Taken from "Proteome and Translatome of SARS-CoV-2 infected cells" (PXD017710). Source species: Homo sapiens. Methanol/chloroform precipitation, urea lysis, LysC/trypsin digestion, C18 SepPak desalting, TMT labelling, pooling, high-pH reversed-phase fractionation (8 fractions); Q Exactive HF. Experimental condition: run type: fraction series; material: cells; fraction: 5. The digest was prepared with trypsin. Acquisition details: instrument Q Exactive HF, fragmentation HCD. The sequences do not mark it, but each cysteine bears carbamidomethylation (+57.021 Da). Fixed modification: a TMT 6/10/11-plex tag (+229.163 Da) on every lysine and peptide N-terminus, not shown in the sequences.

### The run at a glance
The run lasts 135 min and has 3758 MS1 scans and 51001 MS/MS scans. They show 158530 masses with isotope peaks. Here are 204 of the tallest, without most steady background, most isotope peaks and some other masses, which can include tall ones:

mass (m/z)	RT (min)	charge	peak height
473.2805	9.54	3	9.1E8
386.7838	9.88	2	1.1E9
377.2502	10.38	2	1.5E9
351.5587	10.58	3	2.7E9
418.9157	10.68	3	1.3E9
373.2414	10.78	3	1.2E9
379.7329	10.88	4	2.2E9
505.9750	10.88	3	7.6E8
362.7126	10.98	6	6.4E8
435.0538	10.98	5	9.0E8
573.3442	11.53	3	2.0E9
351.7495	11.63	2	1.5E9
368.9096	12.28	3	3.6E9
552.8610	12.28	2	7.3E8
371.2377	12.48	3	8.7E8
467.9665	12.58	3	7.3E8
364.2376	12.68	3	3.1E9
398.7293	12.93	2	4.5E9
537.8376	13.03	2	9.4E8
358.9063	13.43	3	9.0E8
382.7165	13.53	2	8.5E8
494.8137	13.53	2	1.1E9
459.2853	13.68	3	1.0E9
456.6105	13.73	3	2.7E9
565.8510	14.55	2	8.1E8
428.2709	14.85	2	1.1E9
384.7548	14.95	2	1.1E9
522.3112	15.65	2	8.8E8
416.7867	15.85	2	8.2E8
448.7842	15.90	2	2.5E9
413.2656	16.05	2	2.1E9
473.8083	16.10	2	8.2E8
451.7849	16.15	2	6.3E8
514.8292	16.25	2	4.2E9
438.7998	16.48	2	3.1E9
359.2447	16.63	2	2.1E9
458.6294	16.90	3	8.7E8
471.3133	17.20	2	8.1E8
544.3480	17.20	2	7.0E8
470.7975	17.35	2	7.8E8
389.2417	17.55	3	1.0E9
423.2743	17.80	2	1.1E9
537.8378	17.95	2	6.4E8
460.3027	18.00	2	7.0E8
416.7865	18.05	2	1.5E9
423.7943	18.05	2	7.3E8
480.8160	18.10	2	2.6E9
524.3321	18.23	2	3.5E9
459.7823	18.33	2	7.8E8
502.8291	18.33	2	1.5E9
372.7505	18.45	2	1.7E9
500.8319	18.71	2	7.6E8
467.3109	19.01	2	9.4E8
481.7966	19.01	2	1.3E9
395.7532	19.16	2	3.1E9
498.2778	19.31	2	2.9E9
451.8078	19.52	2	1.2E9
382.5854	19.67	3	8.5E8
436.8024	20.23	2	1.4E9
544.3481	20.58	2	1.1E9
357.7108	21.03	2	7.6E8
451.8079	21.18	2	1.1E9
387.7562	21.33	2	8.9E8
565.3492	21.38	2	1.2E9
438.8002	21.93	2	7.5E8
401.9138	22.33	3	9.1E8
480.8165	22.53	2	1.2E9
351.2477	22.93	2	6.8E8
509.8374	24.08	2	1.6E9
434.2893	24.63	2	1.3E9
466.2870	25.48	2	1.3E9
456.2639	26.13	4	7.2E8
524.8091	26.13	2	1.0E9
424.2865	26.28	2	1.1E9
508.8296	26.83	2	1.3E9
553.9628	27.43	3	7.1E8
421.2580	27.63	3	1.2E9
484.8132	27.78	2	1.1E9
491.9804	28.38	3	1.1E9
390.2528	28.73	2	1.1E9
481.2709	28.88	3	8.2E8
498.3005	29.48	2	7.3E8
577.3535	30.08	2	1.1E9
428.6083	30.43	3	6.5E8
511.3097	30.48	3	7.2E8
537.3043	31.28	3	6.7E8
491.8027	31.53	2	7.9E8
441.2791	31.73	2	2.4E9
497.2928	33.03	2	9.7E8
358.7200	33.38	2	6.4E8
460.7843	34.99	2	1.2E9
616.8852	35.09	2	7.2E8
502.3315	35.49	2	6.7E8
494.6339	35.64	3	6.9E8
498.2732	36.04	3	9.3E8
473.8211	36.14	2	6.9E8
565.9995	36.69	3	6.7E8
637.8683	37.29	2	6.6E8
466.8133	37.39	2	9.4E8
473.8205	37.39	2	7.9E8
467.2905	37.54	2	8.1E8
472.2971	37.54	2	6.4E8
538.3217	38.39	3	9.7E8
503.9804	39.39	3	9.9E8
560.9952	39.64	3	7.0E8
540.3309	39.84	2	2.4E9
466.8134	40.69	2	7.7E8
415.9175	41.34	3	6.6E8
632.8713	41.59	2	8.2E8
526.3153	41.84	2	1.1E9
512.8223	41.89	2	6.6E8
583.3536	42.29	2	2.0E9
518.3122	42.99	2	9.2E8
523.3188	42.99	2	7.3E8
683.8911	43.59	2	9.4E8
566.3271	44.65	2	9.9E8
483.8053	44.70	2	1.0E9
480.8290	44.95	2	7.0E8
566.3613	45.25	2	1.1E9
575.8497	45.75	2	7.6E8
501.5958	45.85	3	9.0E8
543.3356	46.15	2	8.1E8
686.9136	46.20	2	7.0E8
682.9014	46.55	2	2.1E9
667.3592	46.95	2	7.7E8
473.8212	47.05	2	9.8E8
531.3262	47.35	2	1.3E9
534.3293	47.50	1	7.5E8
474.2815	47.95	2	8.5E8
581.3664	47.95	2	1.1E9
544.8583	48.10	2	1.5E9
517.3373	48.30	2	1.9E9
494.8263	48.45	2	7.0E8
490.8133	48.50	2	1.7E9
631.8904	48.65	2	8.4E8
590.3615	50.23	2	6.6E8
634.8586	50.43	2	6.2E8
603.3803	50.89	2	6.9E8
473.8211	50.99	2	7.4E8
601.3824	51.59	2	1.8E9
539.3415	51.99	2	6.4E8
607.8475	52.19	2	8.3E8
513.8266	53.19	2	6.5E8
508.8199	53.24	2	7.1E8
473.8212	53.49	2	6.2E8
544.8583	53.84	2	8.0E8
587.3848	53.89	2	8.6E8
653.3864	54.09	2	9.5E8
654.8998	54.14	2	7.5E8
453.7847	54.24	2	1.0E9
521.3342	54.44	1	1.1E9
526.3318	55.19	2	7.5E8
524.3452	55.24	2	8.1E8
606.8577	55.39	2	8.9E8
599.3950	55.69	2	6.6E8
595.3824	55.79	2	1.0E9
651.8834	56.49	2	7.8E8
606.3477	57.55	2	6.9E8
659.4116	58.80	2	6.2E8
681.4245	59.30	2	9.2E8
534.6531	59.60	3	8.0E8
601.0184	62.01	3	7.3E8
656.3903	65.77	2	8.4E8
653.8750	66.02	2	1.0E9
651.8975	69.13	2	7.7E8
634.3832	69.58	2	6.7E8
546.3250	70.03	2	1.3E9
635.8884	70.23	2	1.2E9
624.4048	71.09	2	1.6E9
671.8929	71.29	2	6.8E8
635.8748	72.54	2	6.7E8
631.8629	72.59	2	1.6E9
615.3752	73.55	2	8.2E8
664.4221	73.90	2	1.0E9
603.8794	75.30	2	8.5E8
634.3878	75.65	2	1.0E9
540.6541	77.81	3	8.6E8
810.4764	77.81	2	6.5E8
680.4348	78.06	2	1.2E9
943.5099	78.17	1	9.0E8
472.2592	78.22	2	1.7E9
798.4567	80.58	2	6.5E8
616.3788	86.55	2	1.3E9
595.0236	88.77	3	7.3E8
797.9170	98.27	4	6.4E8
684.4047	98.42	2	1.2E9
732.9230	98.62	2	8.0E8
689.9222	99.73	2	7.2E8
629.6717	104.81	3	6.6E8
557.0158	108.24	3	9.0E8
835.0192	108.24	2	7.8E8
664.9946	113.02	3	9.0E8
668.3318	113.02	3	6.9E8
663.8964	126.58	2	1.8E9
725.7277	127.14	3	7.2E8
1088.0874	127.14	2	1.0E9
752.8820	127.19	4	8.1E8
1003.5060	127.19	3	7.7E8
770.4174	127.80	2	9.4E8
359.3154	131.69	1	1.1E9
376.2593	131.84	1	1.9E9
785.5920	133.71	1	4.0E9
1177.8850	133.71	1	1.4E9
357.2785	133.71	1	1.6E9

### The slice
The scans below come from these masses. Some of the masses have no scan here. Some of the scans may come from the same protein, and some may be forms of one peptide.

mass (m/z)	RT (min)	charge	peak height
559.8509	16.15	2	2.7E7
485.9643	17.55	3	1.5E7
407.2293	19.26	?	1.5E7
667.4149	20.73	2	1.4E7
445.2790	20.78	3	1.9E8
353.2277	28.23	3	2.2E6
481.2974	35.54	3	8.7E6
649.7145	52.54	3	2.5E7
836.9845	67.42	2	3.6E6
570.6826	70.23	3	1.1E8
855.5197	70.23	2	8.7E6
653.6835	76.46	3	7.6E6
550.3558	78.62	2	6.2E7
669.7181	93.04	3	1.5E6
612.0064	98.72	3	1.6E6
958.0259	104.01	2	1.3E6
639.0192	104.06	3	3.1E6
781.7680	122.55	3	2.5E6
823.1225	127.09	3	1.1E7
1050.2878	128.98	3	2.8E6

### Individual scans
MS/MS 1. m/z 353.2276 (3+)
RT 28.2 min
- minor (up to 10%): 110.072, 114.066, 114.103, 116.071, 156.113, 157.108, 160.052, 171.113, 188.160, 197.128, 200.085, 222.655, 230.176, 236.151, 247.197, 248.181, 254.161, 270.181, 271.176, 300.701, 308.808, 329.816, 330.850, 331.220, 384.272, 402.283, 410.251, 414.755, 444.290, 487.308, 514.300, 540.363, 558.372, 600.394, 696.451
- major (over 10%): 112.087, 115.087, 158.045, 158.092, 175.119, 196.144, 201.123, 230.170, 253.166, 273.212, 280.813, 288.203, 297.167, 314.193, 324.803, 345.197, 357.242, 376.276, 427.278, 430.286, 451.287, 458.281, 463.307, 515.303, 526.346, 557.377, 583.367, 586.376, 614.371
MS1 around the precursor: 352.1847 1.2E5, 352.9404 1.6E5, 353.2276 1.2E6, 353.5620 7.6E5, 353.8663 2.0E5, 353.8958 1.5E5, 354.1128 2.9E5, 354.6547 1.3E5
Best hit: DLGVIRR
Posterior probability: 99%
Source protein: LYR motif-containing protein 4 (LYRM4, Q9HD34)
Peak assignments:
112.087 immonium R-NH3
157.108 y1-H2O
158.092 y1-NH3
171.113 LG internal
175.119 y1
222.655 y3^2+
230.170 tag ion
270.181 LGV internal
300.701 y5^2+
314.193 y2-NH3
331.220 y2
345.197 b1
357.242 y6^2+
427.278 y3-NH3
430.286 a2
458.281 b2
487.308 a3
515.303 b3
526.346 y4-NH3
583.367 y5-NH3
586.376 a4
600.394 y5
614.371 b4
696.451 y6-NH3

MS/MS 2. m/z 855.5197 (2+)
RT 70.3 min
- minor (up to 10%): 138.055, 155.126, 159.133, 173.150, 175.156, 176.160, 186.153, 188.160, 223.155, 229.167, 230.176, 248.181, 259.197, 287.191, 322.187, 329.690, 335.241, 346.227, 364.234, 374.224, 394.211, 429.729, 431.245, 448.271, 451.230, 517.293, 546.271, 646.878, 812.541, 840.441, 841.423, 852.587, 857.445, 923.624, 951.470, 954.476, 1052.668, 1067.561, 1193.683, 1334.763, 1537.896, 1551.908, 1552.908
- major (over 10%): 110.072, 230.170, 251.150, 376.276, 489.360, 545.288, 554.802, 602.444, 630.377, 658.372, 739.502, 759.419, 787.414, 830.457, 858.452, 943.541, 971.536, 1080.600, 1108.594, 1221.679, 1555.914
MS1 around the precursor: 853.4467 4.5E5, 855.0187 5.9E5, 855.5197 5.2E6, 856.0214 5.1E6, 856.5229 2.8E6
Best hit: GSGNLEAIHIIK
Posterior probability: 99%
Source protein: T-complex protein 1 subunit beta (CCT2, P78371)
Peak assignments:
110.072 immonium H
223.155 IH-CO internal
230.170 tag ion
251.150 IH internal
259.197 a1
287.191 b1
322.187 AIH internal
346.227 a2
364.234 IHI internal
374.224 b2
376.276 y1
431.245 b3
451.230 EAIH internal
489.360 y2
517.293 a4
545.288 b4
554.802 b9^2+
602.444 y3
630.377 a5
658.372 b5
739.502 y4
759.419 a6
787.414 b6
830.457 a7
840.441 b7-H2O
841.423 b7-NH3
852.587 y5
858.452 b7
923.624 y6
943.541 a8
971.536 b8
1052.668 y7
1080.600 a9
1108.594 b9
1193.683 a10
1221.679 b10
1334.763 b11

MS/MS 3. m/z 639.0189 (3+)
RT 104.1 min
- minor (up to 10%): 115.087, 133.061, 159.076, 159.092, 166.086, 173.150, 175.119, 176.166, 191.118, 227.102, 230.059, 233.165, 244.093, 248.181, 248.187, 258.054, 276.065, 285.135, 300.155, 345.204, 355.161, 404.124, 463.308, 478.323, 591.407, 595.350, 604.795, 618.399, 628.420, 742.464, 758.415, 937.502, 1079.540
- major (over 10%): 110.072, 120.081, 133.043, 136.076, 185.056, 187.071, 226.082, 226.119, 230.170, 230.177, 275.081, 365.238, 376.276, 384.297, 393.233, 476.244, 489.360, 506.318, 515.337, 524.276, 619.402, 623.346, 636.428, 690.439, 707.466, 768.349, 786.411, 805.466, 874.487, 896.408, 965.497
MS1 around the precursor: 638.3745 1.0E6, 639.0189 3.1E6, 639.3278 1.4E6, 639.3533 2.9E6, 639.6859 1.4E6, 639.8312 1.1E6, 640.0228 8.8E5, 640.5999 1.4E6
Best hit: YLLADCNEAFIK
Posterior probability: 99%
Source protein: Double-strand-break repair protein rad21 homolog (RAD21, O60216)
Peak assignments:
120.081 immonium F
133.043 immonium C(cam)
136.076 immonium Y
159.076 AD-CO internal
187.071 AD internal
226.082 NE-H2O internal
230.170 tag ion
244.093 NE internal
275.081 CN internal
276.065 DC internal
300.155 LAD internal
365.238 a1
376.276 y1
393.233 b1
404.124 CNE internal
478.323 a2
489.360 y2
506.318 b2
591.407 a3
604.795 y8-NH3^2+
619.402 b3
636.428 y3
690.439 b4
707.466 y4
805.466 b5
937.502 a6
965.497 b6
1079.540 b7

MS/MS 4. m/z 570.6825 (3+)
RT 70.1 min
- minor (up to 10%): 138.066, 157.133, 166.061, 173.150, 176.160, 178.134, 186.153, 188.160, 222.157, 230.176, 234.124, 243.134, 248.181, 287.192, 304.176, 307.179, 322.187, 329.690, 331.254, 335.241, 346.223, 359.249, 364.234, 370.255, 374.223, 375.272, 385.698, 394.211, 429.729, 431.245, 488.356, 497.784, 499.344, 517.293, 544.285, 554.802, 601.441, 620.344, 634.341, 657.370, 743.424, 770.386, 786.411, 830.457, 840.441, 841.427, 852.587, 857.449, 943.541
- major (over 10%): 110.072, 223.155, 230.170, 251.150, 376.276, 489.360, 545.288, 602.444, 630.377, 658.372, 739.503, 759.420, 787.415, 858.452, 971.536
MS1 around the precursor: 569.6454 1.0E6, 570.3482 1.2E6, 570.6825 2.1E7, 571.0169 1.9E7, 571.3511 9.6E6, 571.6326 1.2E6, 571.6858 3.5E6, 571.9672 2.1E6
Same neutral mass as scan 2, in a different charge state and at about the same time. Shared peaks include scan 2's b7, b8, b9^2+, y1, y2, y3, y4 and y5.
Best hit: GSGNLEAIHIIK
Posterior probability: 99%
Source protein: T-complex protein 1 subunit beta (CCT2, P78371)
Peak assignments:
110.072 immonium H
223.155 IH-CO internal
230.170 tag ion
243.134 LE internal
251.150 IH internal
287.192 b1
322.187 AIH internal
359.249 y1-NH3
364.234 IHI internal
370.255 y4^2+
374.223 b2
376.276 y1
431.245 b3
489.360 y2
517.293 a4
545.288 b4
554.802 b9^2+
602.444 y3
630.377 a5
658.372 b5
739.503 y4
759.420 a6
770.386 b6-NH3
787.415 b6
830.457 a7
840.441 b7-H2O
841.427 b7-NH3
852.587 y5
858.452 b7
943.541 a8
971.536 b8

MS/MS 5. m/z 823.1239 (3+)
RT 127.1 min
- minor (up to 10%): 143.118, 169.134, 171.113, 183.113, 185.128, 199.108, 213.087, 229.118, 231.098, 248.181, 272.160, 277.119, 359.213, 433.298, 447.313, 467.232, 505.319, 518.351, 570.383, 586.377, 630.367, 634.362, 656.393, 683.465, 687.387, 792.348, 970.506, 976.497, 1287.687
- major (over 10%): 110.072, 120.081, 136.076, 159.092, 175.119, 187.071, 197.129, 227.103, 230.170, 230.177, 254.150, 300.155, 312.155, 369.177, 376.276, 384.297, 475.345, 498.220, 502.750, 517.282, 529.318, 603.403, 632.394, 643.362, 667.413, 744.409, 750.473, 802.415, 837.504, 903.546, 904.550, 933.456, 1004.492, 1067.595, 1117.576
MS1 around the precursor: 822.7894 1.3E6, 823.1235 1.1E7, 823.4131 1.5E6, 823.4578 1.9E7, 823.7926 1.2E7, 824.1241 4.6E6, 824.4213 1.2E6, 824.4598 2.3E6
Best hit: EGTIGDMAILGITESFQVK
Posterior probability: 99%
Source protein: T-complex protein 1 subunit beta (CCT2, P78371)
Peak assignments:
120.081 immonium F
143.118 IG-CO internal
171.113 IG internal
185.128 AI internal
213.087 TE-H2O internal
230.170 tag ion
231.098 TE internal
254.150 GTI-H2O internal
272.160 GTI internal
359.213 b1
376.276 y1
475.345 y2
517.282 b3
586.377 y3-NH3
603.403 y3
630.367 b4
687.387 b5
750.473 y4
802.415 b6
837.504 y5
933.456 b7
976.497 a8
1004.492 b8
1067.595 y7
1117.576 b9
1287.687 b11

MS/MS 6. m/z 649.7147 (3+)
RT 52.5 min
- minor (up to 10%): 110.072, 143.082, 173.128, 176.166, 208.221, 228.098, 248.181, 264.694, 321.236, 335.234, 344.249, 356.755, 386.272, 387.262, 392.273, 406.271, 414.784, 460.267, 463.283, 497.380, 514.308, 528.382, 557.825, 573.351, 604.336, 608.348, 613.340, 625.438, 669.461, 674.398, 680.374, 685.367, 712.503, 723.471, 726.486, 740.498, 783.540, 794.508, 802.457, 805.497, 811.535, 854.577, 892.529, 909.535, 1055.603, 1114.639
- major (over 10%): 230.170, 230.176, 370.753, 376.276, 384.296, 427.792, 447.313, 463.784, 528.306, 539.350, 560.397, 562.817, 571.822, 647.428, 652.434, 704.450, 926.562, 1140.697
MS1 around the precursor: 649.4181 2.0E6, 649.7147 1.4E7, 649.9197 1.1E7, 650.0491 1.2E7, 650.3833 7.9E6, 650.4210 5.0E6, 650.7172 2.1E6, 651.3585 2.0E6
Best hit: LWAVGAVSELRCK
Posterior probability: 30%
Also possible: AVVTLDASDDGILAK picked at isotope +1 (5%)
Source protein: WD repeat-containing protein 90 (WDR90, Q96KV7), if the peptide is right
Peak assignments for the first candidate:
230.170 tag ion
376.276 y1
674.398 y10^2+
805.497 y4
926.562 b7

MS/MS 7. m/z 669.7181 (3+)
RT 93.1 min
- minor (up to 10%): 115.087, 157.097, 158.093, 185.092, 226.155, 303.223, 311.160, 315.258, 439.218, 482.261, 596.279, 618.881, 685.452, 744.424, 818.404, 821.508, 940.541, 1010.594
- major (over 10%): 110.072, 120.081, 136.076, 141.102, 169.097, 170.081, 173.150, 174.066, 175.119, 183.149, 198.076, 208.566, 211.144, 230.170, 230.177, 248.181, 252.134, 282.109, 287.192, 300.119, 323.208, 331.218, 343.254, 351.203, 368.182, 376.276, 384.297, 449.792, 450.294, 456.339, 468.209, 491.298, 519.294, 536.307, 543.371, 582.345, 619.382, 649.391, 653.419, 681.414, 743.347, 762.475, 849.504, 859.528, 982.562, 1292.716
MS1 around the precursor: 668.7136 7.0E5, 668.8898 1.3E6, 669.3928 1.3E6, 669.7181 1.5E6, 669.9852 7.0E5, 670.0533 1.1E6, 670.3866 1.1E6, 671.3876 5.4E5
Best hit: TPPGVPAPSDPLLCK
Posterior probability: 99%
Source protein: RNA-binding motif, single-stranded-interacting protein 2 (RBMS2, Q15434)
Peak assignments:
230.170 tag ion
252.134 PPG internal
282.109 PSD-H2O internal
300.119 PSD internal
303.223 a1
331.218 b1
351.203 PPGV internal
376.276 y1
468.209 PAPSD internal
519.294 PPGVPA internal
536.307 y2
582.345 b4
649.391 y3
653.419 a5
681.414 b5
762.475 y4
821.508 a7
849.504 b7
859.528 y5

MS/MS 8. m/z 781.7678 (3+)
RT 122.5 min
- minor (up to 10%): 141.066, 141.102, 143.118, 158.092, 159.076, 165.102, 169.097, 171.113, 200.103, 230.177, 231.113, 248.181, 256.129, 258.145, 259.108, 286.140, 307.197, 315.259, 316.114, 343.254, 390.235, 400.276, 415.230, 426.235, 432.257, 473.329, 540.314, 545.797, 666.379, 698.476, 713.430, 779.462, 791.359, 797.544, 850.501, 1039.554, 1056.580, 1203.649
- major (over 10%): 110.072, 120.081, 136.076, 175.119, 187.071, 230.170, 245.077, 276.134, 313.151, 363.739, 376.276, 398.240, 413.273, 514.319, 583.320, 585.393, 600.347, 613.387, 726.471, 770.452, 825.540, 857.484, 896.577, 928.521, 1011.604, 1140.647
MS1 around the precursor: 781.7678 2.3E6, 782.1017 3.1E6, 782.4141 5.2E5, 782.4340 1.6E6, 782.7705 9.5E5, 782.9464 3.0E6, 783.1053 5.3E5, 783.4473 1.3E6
Best hit: LGNVLVADEFQASGIPASGIR
Posterior probability: 99%
Source protein: Unconventional myosin-Ia (MYO1A, Q9UBC5)
Peak assignments:
120.081 immonium F
141.066 AS-H2O internal
141.102 PA-CO internal
143.118 VA-CO internal
158.092 y1-NH3
159.076 AS internal
169.097 PA internal
171.113 VA internal
175.119 y1
187.071 AD internal
200.103 QA internal
230.170 tag ion
245.077 DE internal
256.129 PAS internal
258.145 SGI internal
276.134 FQ internal
286.140 VAD internal
313.151 PASG internal
315.259 a1
316.114 ADE internal
343.254 b1
400.276 b2
415.230 y4-NH3
426.235 PASGI internal
432.257 y4
514.319 b3
583.320 y6-NH3
585.393 a4
600.347 y6
613.387 b4
698.476 a5
713.430 y7
726.471 b5
770.452 y8
797.544 a6
825.540 b6
857.484 y9
896.577 b7
928.521 y10
1011.604 b8
1039.554 y11-NH3
1056.580 y11
1140.647 b9
1203.649 y12

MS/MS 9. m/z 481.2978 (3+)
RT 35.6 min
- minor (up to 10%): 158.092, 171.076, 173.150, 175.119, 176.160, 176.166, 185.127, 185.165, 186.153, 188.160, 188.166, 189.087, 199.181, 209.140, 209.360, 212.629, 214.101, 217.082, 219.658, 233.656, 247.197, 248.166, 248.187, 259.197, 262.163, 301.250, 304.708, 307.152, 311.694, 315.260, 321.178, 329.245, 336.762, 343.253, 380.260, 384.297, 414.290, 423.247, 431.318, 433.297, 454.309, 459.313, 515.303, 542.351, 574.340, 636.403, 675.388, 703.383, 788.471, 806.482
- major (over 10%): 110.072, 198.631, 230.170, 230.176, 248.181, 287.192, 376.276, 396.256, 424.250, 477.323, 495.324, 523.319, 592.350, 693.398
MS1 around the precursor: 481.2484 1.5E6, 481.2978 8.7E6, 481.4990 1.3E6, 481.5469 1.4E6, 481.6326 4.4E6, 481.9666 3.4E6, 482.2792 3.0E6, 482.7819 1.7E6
Best hit: GHVILTDTK
Posterior probability: 99%
Source protein: Unconventional myosin-Ia (MYO1A, Q9UBC5)
Peak assignments:
110.072 immonium H
189.087 TD-CO internal
212.629 b2^2+
217.082 TD internal
230.170 tag ion
259.197 a1
262.163 b3^2+
287.192 b1
376.276 y1
396.256 a2
424.250 b2
459.313 y2-H2O
477.323 y2
495.324 a3
523.319 b3
574.340 y3-H2O
592.350 y3
636.403 b4
675.388 y4-H2O
693.398 y4
788.471 y5-H2O
806.482 y5

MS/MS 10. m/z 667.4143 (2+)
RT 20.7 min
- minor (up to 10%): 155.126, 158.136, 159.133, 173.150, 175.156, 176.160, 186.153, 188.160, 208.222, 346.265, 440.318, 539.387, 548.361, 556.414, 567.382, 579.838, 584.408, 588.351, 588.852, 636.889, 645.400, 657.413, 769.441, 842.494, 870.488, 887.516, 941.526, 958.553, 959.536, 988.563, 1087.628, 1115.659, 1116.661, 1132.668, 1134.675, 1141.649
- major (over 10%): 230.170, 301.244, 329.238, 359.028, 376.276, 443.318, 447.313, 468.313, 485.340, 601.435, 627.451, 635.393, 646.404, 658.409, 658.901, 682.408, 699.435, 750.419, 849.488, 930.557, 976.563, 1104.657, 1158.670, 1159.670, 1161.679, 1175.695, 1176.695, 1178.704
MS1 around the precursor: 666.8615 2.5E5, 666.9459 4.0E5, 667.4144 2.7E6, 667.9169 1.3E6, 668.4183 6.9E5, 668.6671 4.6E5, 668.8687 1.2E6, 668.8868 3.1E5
Best hit: VRVDSTAK
Posterior probability: 99%
Source protein: T-complex protein 1 subunit beta (CCT2, P78371)
Peak assignments:
230.170 tag ion
301.244 a1
329.238 b1
376.276 y1
447.313 y2
468.313 b2-NH3
485.340 b2
548.361 y3
556.414 a3
567.382 b3-NH3
584.408 b3
635.393 y4
658.409 precursor-H2O^2+
658.901 precursor-NH3^2+
682.408 b4-NH3
699.435 b4
750.419 y5
769.441 b5-NH3
849.488 y6
870.488 b6-NH3
887.516 b6
930.557 a7
941.526 b7-NH3
958.553 b7
988.563 y7-NH3

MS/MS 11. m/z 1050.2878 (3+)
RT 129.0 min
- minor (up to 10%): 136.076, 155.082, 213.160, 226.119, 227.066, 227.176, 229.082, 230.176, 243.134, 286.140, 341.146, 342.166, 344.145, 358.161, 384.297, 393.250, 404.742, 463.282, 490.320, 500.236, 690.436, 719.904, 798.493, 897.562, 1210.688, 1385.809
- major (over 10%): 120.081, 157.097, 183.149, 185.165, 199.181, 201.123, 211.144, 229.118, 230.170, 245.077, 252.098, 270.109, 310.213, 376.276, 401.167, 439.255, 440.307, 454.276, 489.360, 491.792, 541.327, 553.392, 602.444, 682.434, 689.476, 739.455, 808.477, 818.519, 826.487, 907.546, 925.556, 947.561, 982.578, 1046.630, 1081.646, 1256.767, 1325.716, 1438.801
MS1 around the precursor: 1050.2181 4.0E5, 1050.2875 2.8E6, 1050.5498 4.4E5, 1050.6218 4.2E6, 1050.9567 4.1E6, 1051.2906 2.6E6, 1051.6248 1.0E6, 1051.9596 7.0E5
Best hit: PLLEGSVGVEDLVLLEPLVEESLLK
Posterior probability: 99%
Source protein: Unconventional myosin-Ia (MYO1A, Q9UBC5)
Peak assignments:
157.097 VG internal
183.149 PL-CO internal
185.165 LV-CO internal
199.181 LL-CO internal
201.123 SL internal
211.144 PL internal
213.160 LV internal
227.066 ED-H2O internal
227.176 LL internal
229.118 VE internal
230.170 tag ion
243.134 LE internal
245.077 ED internal
286.140 GVE internal
310.213 PLV internal
344.145 VED internal
358.161 EDL internal
376.276 y1
401.167 GVED internal
439.255 EPLV internal
440.307 b2
489.360 y2
553.392 b3
602.444 y3
682.434 b4
689.476 y4
739.455 b5
798.493 a6
808.477 b6-H2O
818.519 y5
826.487 b6
897.562 a7
907.546 b7-H2O
925.556 b7
947.561 y6
982.578 b8
1046.630 y7
1081.646 b9
1210.688 b10
1256.767 y9
1325.716 b11
1385.809 y10
1438.801 b12

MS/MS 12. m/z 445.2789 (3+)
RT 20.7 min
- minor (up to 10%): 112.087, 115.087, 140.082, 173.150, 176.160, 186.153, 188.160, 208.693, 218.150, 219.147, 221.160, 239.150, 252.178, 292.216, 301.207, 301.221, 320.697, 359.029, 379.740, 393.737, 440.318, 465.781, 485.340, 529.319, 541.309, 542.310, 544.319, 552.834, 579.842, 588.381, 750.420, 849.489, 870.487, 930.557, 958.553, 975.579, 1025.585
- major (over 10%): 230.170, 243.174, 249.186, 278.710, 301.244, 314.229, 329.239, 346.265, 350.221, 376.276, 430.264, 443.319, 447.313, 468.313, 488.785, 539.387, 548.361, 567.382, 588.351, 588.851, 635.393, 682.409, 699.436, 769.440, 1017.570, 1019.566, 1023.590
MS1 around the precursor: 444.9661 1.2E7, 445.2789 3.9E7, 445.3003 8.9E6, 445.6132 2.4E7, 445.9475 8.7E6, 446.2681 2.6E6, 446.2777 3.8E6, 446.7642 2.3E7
Same neutral mass as scan 10, at another charge and at about the same time. Recurring here: scan 10's b4, b7, y1, y2, y3, y4, y5 and y6.
Best hit: VRVDSTAK
Posterior probability: 99%
Source protein: T-complex protein 1 subunit beta (CCT2, P78371)
Peak assignments:
112.087 immonium R-NH3
230.170 tag ion
243.174 b2^2+
301.244 a1
329.239 b1
350.221 b4^2+
376.276 y1
393.737 b5^2+
447.313 y2
468.313 b2-NH3
485.340 b2
548.361 y3
567.382 b3-NH3
635.393 y4
682.409 b4-NH3
699.436 b4
750.420 y5
769.440 b5-NH3
849.489 y6
870.487 b6-NH3
930.557 a7
958.553 b7

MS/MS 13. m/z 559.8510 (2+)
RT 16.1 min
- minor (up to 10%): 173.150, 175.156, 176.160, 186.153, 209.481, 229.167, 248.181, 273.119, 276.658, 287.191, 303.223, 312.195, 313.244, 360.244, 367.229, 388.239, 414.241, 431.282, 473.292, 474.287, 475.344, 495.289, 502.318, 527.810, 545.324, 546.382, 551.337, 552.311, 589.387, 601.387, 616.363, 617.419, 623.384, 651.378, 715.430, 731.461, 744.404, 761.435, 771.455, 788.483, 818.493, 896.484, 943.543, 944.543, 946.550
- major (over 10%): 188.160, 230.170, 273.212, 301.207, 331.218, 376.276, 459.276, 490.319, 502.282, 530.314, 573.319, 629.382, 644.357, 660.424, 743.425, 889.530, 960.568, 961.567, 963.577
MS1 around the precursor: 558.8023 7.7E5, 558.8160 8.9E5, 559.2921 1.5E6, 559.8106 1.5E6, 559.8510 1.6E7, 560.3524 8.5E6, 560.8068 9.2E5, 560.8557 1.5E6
Best hit: ASNAAVK
Posterior probability: 99%
Source protein: Protein SCAF11 (SCAF11, Q99590)
Peak assignments:
230.170 tag ion
273.119 SNA internal
273.212 a1
301.207 b1
360.244 a2
376.276 y1
388.239 b2
474.287 a3
475.344 y2
502.282 b3
545.324 a4
546.382 y3
551.337 precursor-NH3^2+
573.319 b4
616.363 a5
617.419 y4
644.357 b5
715.430 a6
731.461 y5
743.425 b6
818.493 y6

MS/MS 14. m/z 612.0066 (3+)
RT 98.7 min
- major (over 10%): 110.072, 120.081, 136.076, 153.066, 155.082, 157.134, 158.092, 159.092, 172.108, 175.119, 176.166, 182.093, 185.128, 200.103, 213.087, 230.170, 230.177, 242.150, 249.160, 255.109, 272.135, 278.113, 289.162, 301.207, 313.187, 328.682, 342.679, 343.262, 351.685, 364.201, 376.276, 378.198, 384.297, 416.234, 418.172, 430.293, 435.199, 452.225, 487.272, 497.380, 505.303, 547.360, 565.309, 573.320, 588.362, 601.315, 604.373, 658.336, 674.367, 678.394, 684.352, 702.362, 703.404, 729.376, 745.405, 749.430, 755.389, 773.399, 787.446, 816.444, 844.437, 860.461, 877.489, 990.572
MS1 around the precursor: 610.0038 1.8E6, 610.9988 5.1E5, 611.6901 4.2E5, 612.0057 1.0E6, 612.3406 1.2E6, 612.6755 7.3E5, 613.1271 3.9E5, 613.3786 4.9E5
Best hit: ADANTAAIQAILYNR
Posterior probability: 99%
Source protein: NADH-ubiquinone oxidoreductase chain 5 (MT-ND5, P03915)
Peak assignments:
136.076 immonium Y
157.134 AI-CO internal
158.092 y1-NH3
172.108 QA-CO internal
175.119 y1
185.128 AI internal
200.103 QA internal
230.170 tag ion
242.150 IQ internal
272.135 y2-NH3
278.113 YN internal
289.162 y2
301.207 b1
313.187 AIQ internal
416.234 b2
435.199 y3-NH3
452.225 y3
487.272 b3
565.309 y4
573.320 a4
601.315 b4
674.367 y12^2+
678.394 y5
684.352 b5-H2O
702.362 b5
745.405 a6
749.430 y6
755.389 b6-H2O
773.399 b6
816.444 a7
844.437 b7
860.461 y7-NH3
877.489 y7
990.572 y8

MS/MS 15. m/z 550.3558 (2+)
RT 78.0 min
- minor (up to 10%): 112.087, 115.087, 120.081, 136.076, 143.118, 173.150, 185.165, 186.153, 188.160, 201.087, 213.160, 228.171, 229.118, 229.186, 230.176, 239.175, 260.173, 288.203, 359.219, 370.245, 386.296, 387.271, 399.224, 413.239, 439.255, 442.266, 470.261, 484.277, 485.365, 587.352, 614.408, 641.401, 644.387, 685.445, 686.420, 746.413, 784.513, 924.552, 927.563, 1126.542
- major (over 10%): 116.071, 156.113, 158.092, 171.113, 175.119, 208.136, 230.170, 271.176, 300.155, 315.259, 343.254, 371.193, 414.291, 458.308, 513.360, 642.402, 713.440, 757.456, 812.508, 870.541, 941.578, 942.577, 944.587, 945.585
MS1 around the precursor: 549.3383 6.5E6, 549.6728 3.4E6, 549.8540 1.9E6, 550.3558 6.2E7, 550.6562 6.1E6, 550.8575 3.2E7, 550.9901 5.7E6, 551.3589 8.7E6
Best hit: LAVEAVLR
Posterior probability: 99%
Source protein: T-complex protein 1 subunit beta (CCT2, P78371)
Peak assignments:
112.087 immonium R-NH3
143.118 AV-CO internal
158.092 y1-NH3
171.113 AV internal
175.119 y1
185.165 VL-CO internal
201.087 EA internal
213.160 VL internal
229.118 VE internal
230.170 tag ion
271.176 y2-NH3
288.203 y2
300.155 AVE internal
315.259 a1
343.254 b1
370.245 y3-NH3
371.193 AVEA internal
386.296 a2
387.271 y3
399.224 VEAV internal
413.239 EAVL internal
414.291 b2
458.308 y4
485.365 a3
513.360 b3
587.352 y5
614.408 a4
642.402 b4
685.445 a5
686.420 y6
713.440 b5
757.456 y7
784.513 a6
812.508 b6

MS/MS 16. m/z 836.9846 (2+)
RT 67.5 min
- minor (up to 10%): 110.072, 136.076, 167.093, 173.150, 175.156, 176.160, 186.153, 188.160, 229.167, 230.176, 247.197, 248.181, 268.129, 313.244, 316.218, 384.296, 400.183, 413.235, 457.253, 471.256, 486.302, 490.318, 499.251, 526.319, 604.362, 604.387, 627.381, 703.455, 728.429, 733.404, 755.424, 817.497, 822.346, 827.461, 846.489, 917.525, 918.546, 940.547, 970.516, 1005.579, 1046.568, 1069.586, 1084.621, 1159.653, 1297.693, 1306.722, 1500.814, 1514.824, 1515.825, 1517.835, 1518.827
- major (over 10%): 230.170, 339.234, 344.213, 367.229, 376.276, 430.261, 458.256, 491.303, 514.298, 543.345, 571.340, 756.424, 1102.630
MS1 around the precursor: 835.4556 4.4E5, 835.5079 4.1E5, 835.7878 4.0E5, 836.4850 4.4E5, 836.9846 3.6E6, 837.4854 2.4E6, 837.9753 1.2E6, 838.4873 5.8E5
Best hit: NNLPSTNVLDK
Posterior probability: 99%
Source protein: Unconventional myosin-Ia (MYO1A, Q9UBC5)
Peak assignments:
230.170 tag ion
316.218 a1
344.213 b1
376.276 y1
400.183 PSTN internal
430.261 a2
458.256 b2
491.303 y2
499.251 PSTNV internal
543.345 a3
571.340 b3
604.387 y3
703.455 y4
755.424 b5
817.497 y5
918.546 y6
970.516 b7
1005.579 y7
1069.586 b8
1084.621 y8-H2O
1102.630 y8
1297.693 b10

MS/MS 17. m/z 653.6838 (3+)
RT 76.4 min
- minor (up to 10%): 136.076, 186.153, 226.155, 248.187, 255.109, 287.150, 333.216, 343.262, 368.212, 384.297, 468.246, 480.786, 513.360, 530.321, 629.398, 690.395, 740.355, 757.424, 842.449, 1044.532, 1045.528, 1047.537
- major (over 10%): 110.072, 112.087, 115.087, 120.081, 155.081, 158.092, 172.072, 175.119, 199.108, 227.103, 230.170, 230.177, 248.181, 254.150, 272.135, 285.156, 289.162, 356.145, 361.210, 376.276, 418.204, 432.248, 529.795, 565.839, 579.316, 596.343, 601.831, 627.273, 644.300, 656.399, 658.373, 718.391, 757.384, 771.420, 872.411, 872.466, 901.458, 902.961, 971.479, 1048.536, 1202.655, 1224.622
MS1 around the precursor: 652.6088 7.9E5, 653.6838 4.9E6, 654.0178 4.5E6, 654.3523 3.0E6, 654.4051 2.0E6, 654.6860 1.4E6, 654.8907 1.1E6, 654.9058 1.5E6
Best hit: MAFRPGVVDLPEENR
Posterior probability: 99%
Source protein: Double-strand-break repair protein rad21 homolog (RAD21, O60216)
Peak assignments:
112.087 immonium R-NH3
120.081 immonium F
155.081 PG internal
158.092 y1-NH3
175.119 y1
199.108 PE-CO internal
227.103 PE internal
230.170 tag ion
254.150 PGV internal
272.135 y2-NH3
289.162 y2
333.216 a1
356.145 PEE internal
361.210 b1
368.212 b4^2+
418.204 y3
432.248 b2
468.246 PGVVD internal
579.316 b3
601.831 b9^2+
627.273 y5-NH3
644.300 y5
658.373 b10^2+
718.391 b4-NH3
740.355 y6-NH3
757.384 y6
771.420 b12^2+
872.411 y7
872.466 b6-NH3
971.479 y8
1202.655 b9
1224.622 y11

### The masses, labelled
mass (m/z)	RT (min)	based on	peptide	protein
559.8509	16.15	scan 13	ASNAAVK	SCAF11
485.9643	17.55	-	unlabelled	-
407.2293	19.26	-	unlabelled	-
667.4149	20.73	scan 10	VRVDSTAK	CCT2
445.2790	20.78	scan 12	VRVDSTAK	CCT2
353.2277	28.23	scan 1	DLGVIRR	LYRM4
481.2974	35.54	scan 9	GHVILTDTK	MYO1A
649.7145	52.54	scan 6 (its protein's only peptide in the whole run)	LWAVGAVSELRCK (only a guess)	WDR90, if the peptide is right (rests on one peptide)
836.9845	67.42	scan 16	NNLPSTNVLDK	MYO1A
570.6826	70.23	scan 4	GSGNLEAIHIIK	CCT2
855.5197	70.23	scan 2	GSGNLEAIHIIK	CCT2
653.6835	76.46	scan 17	MAFRPGVVDLPEENR	RAD21
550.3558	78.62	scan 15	LAVEAVLR	CCT2
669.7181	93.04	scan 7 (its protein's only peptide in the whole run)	TPPGVPAPSDPLLCK	RBMS2 (rests on one peptide)
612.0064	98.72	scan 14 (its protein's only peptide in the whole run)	ADANTAAIQAILYNR	MT-ND5 (rests on one peptide)
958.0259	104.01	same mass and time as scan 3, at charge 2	YLLADCNEAFIK	RAD21
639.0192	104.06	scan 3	YLLADCNEAFIK	RAD21
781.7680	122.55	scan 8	LGNVLVADEFQASGIPASGIR	MYO1A
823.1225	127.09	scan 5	EGTIGDMAILGITESFQVK	CCT2
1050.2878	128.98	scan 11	PLLEGSVGVEDLVLLEPLVEESLLK	MYO1A

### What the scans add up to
- Scans 2, 4, 5, 10, 12 and 15: 4 peptides of T-complex protein 1 subunit beta (CCT2, P78371). These scans cover residues 182-189, 192-203, 256-263 and 482-500 of its 535 residues.
- Scans 3 and 17: 2 peptides of Double-strand-break repair protein rad21 homolog (RAD21, O60216). These scans cover residues 73-84 and 87-101 of its 631 residues.
- Scans 8, 9, 11 and 16: 4 peptides of Unconventional myosin-Ia (MYO1A, Q9UBC5). These scans cover residues 2-26, 274-294, 793-803 and 919-927 of its 1043 residues.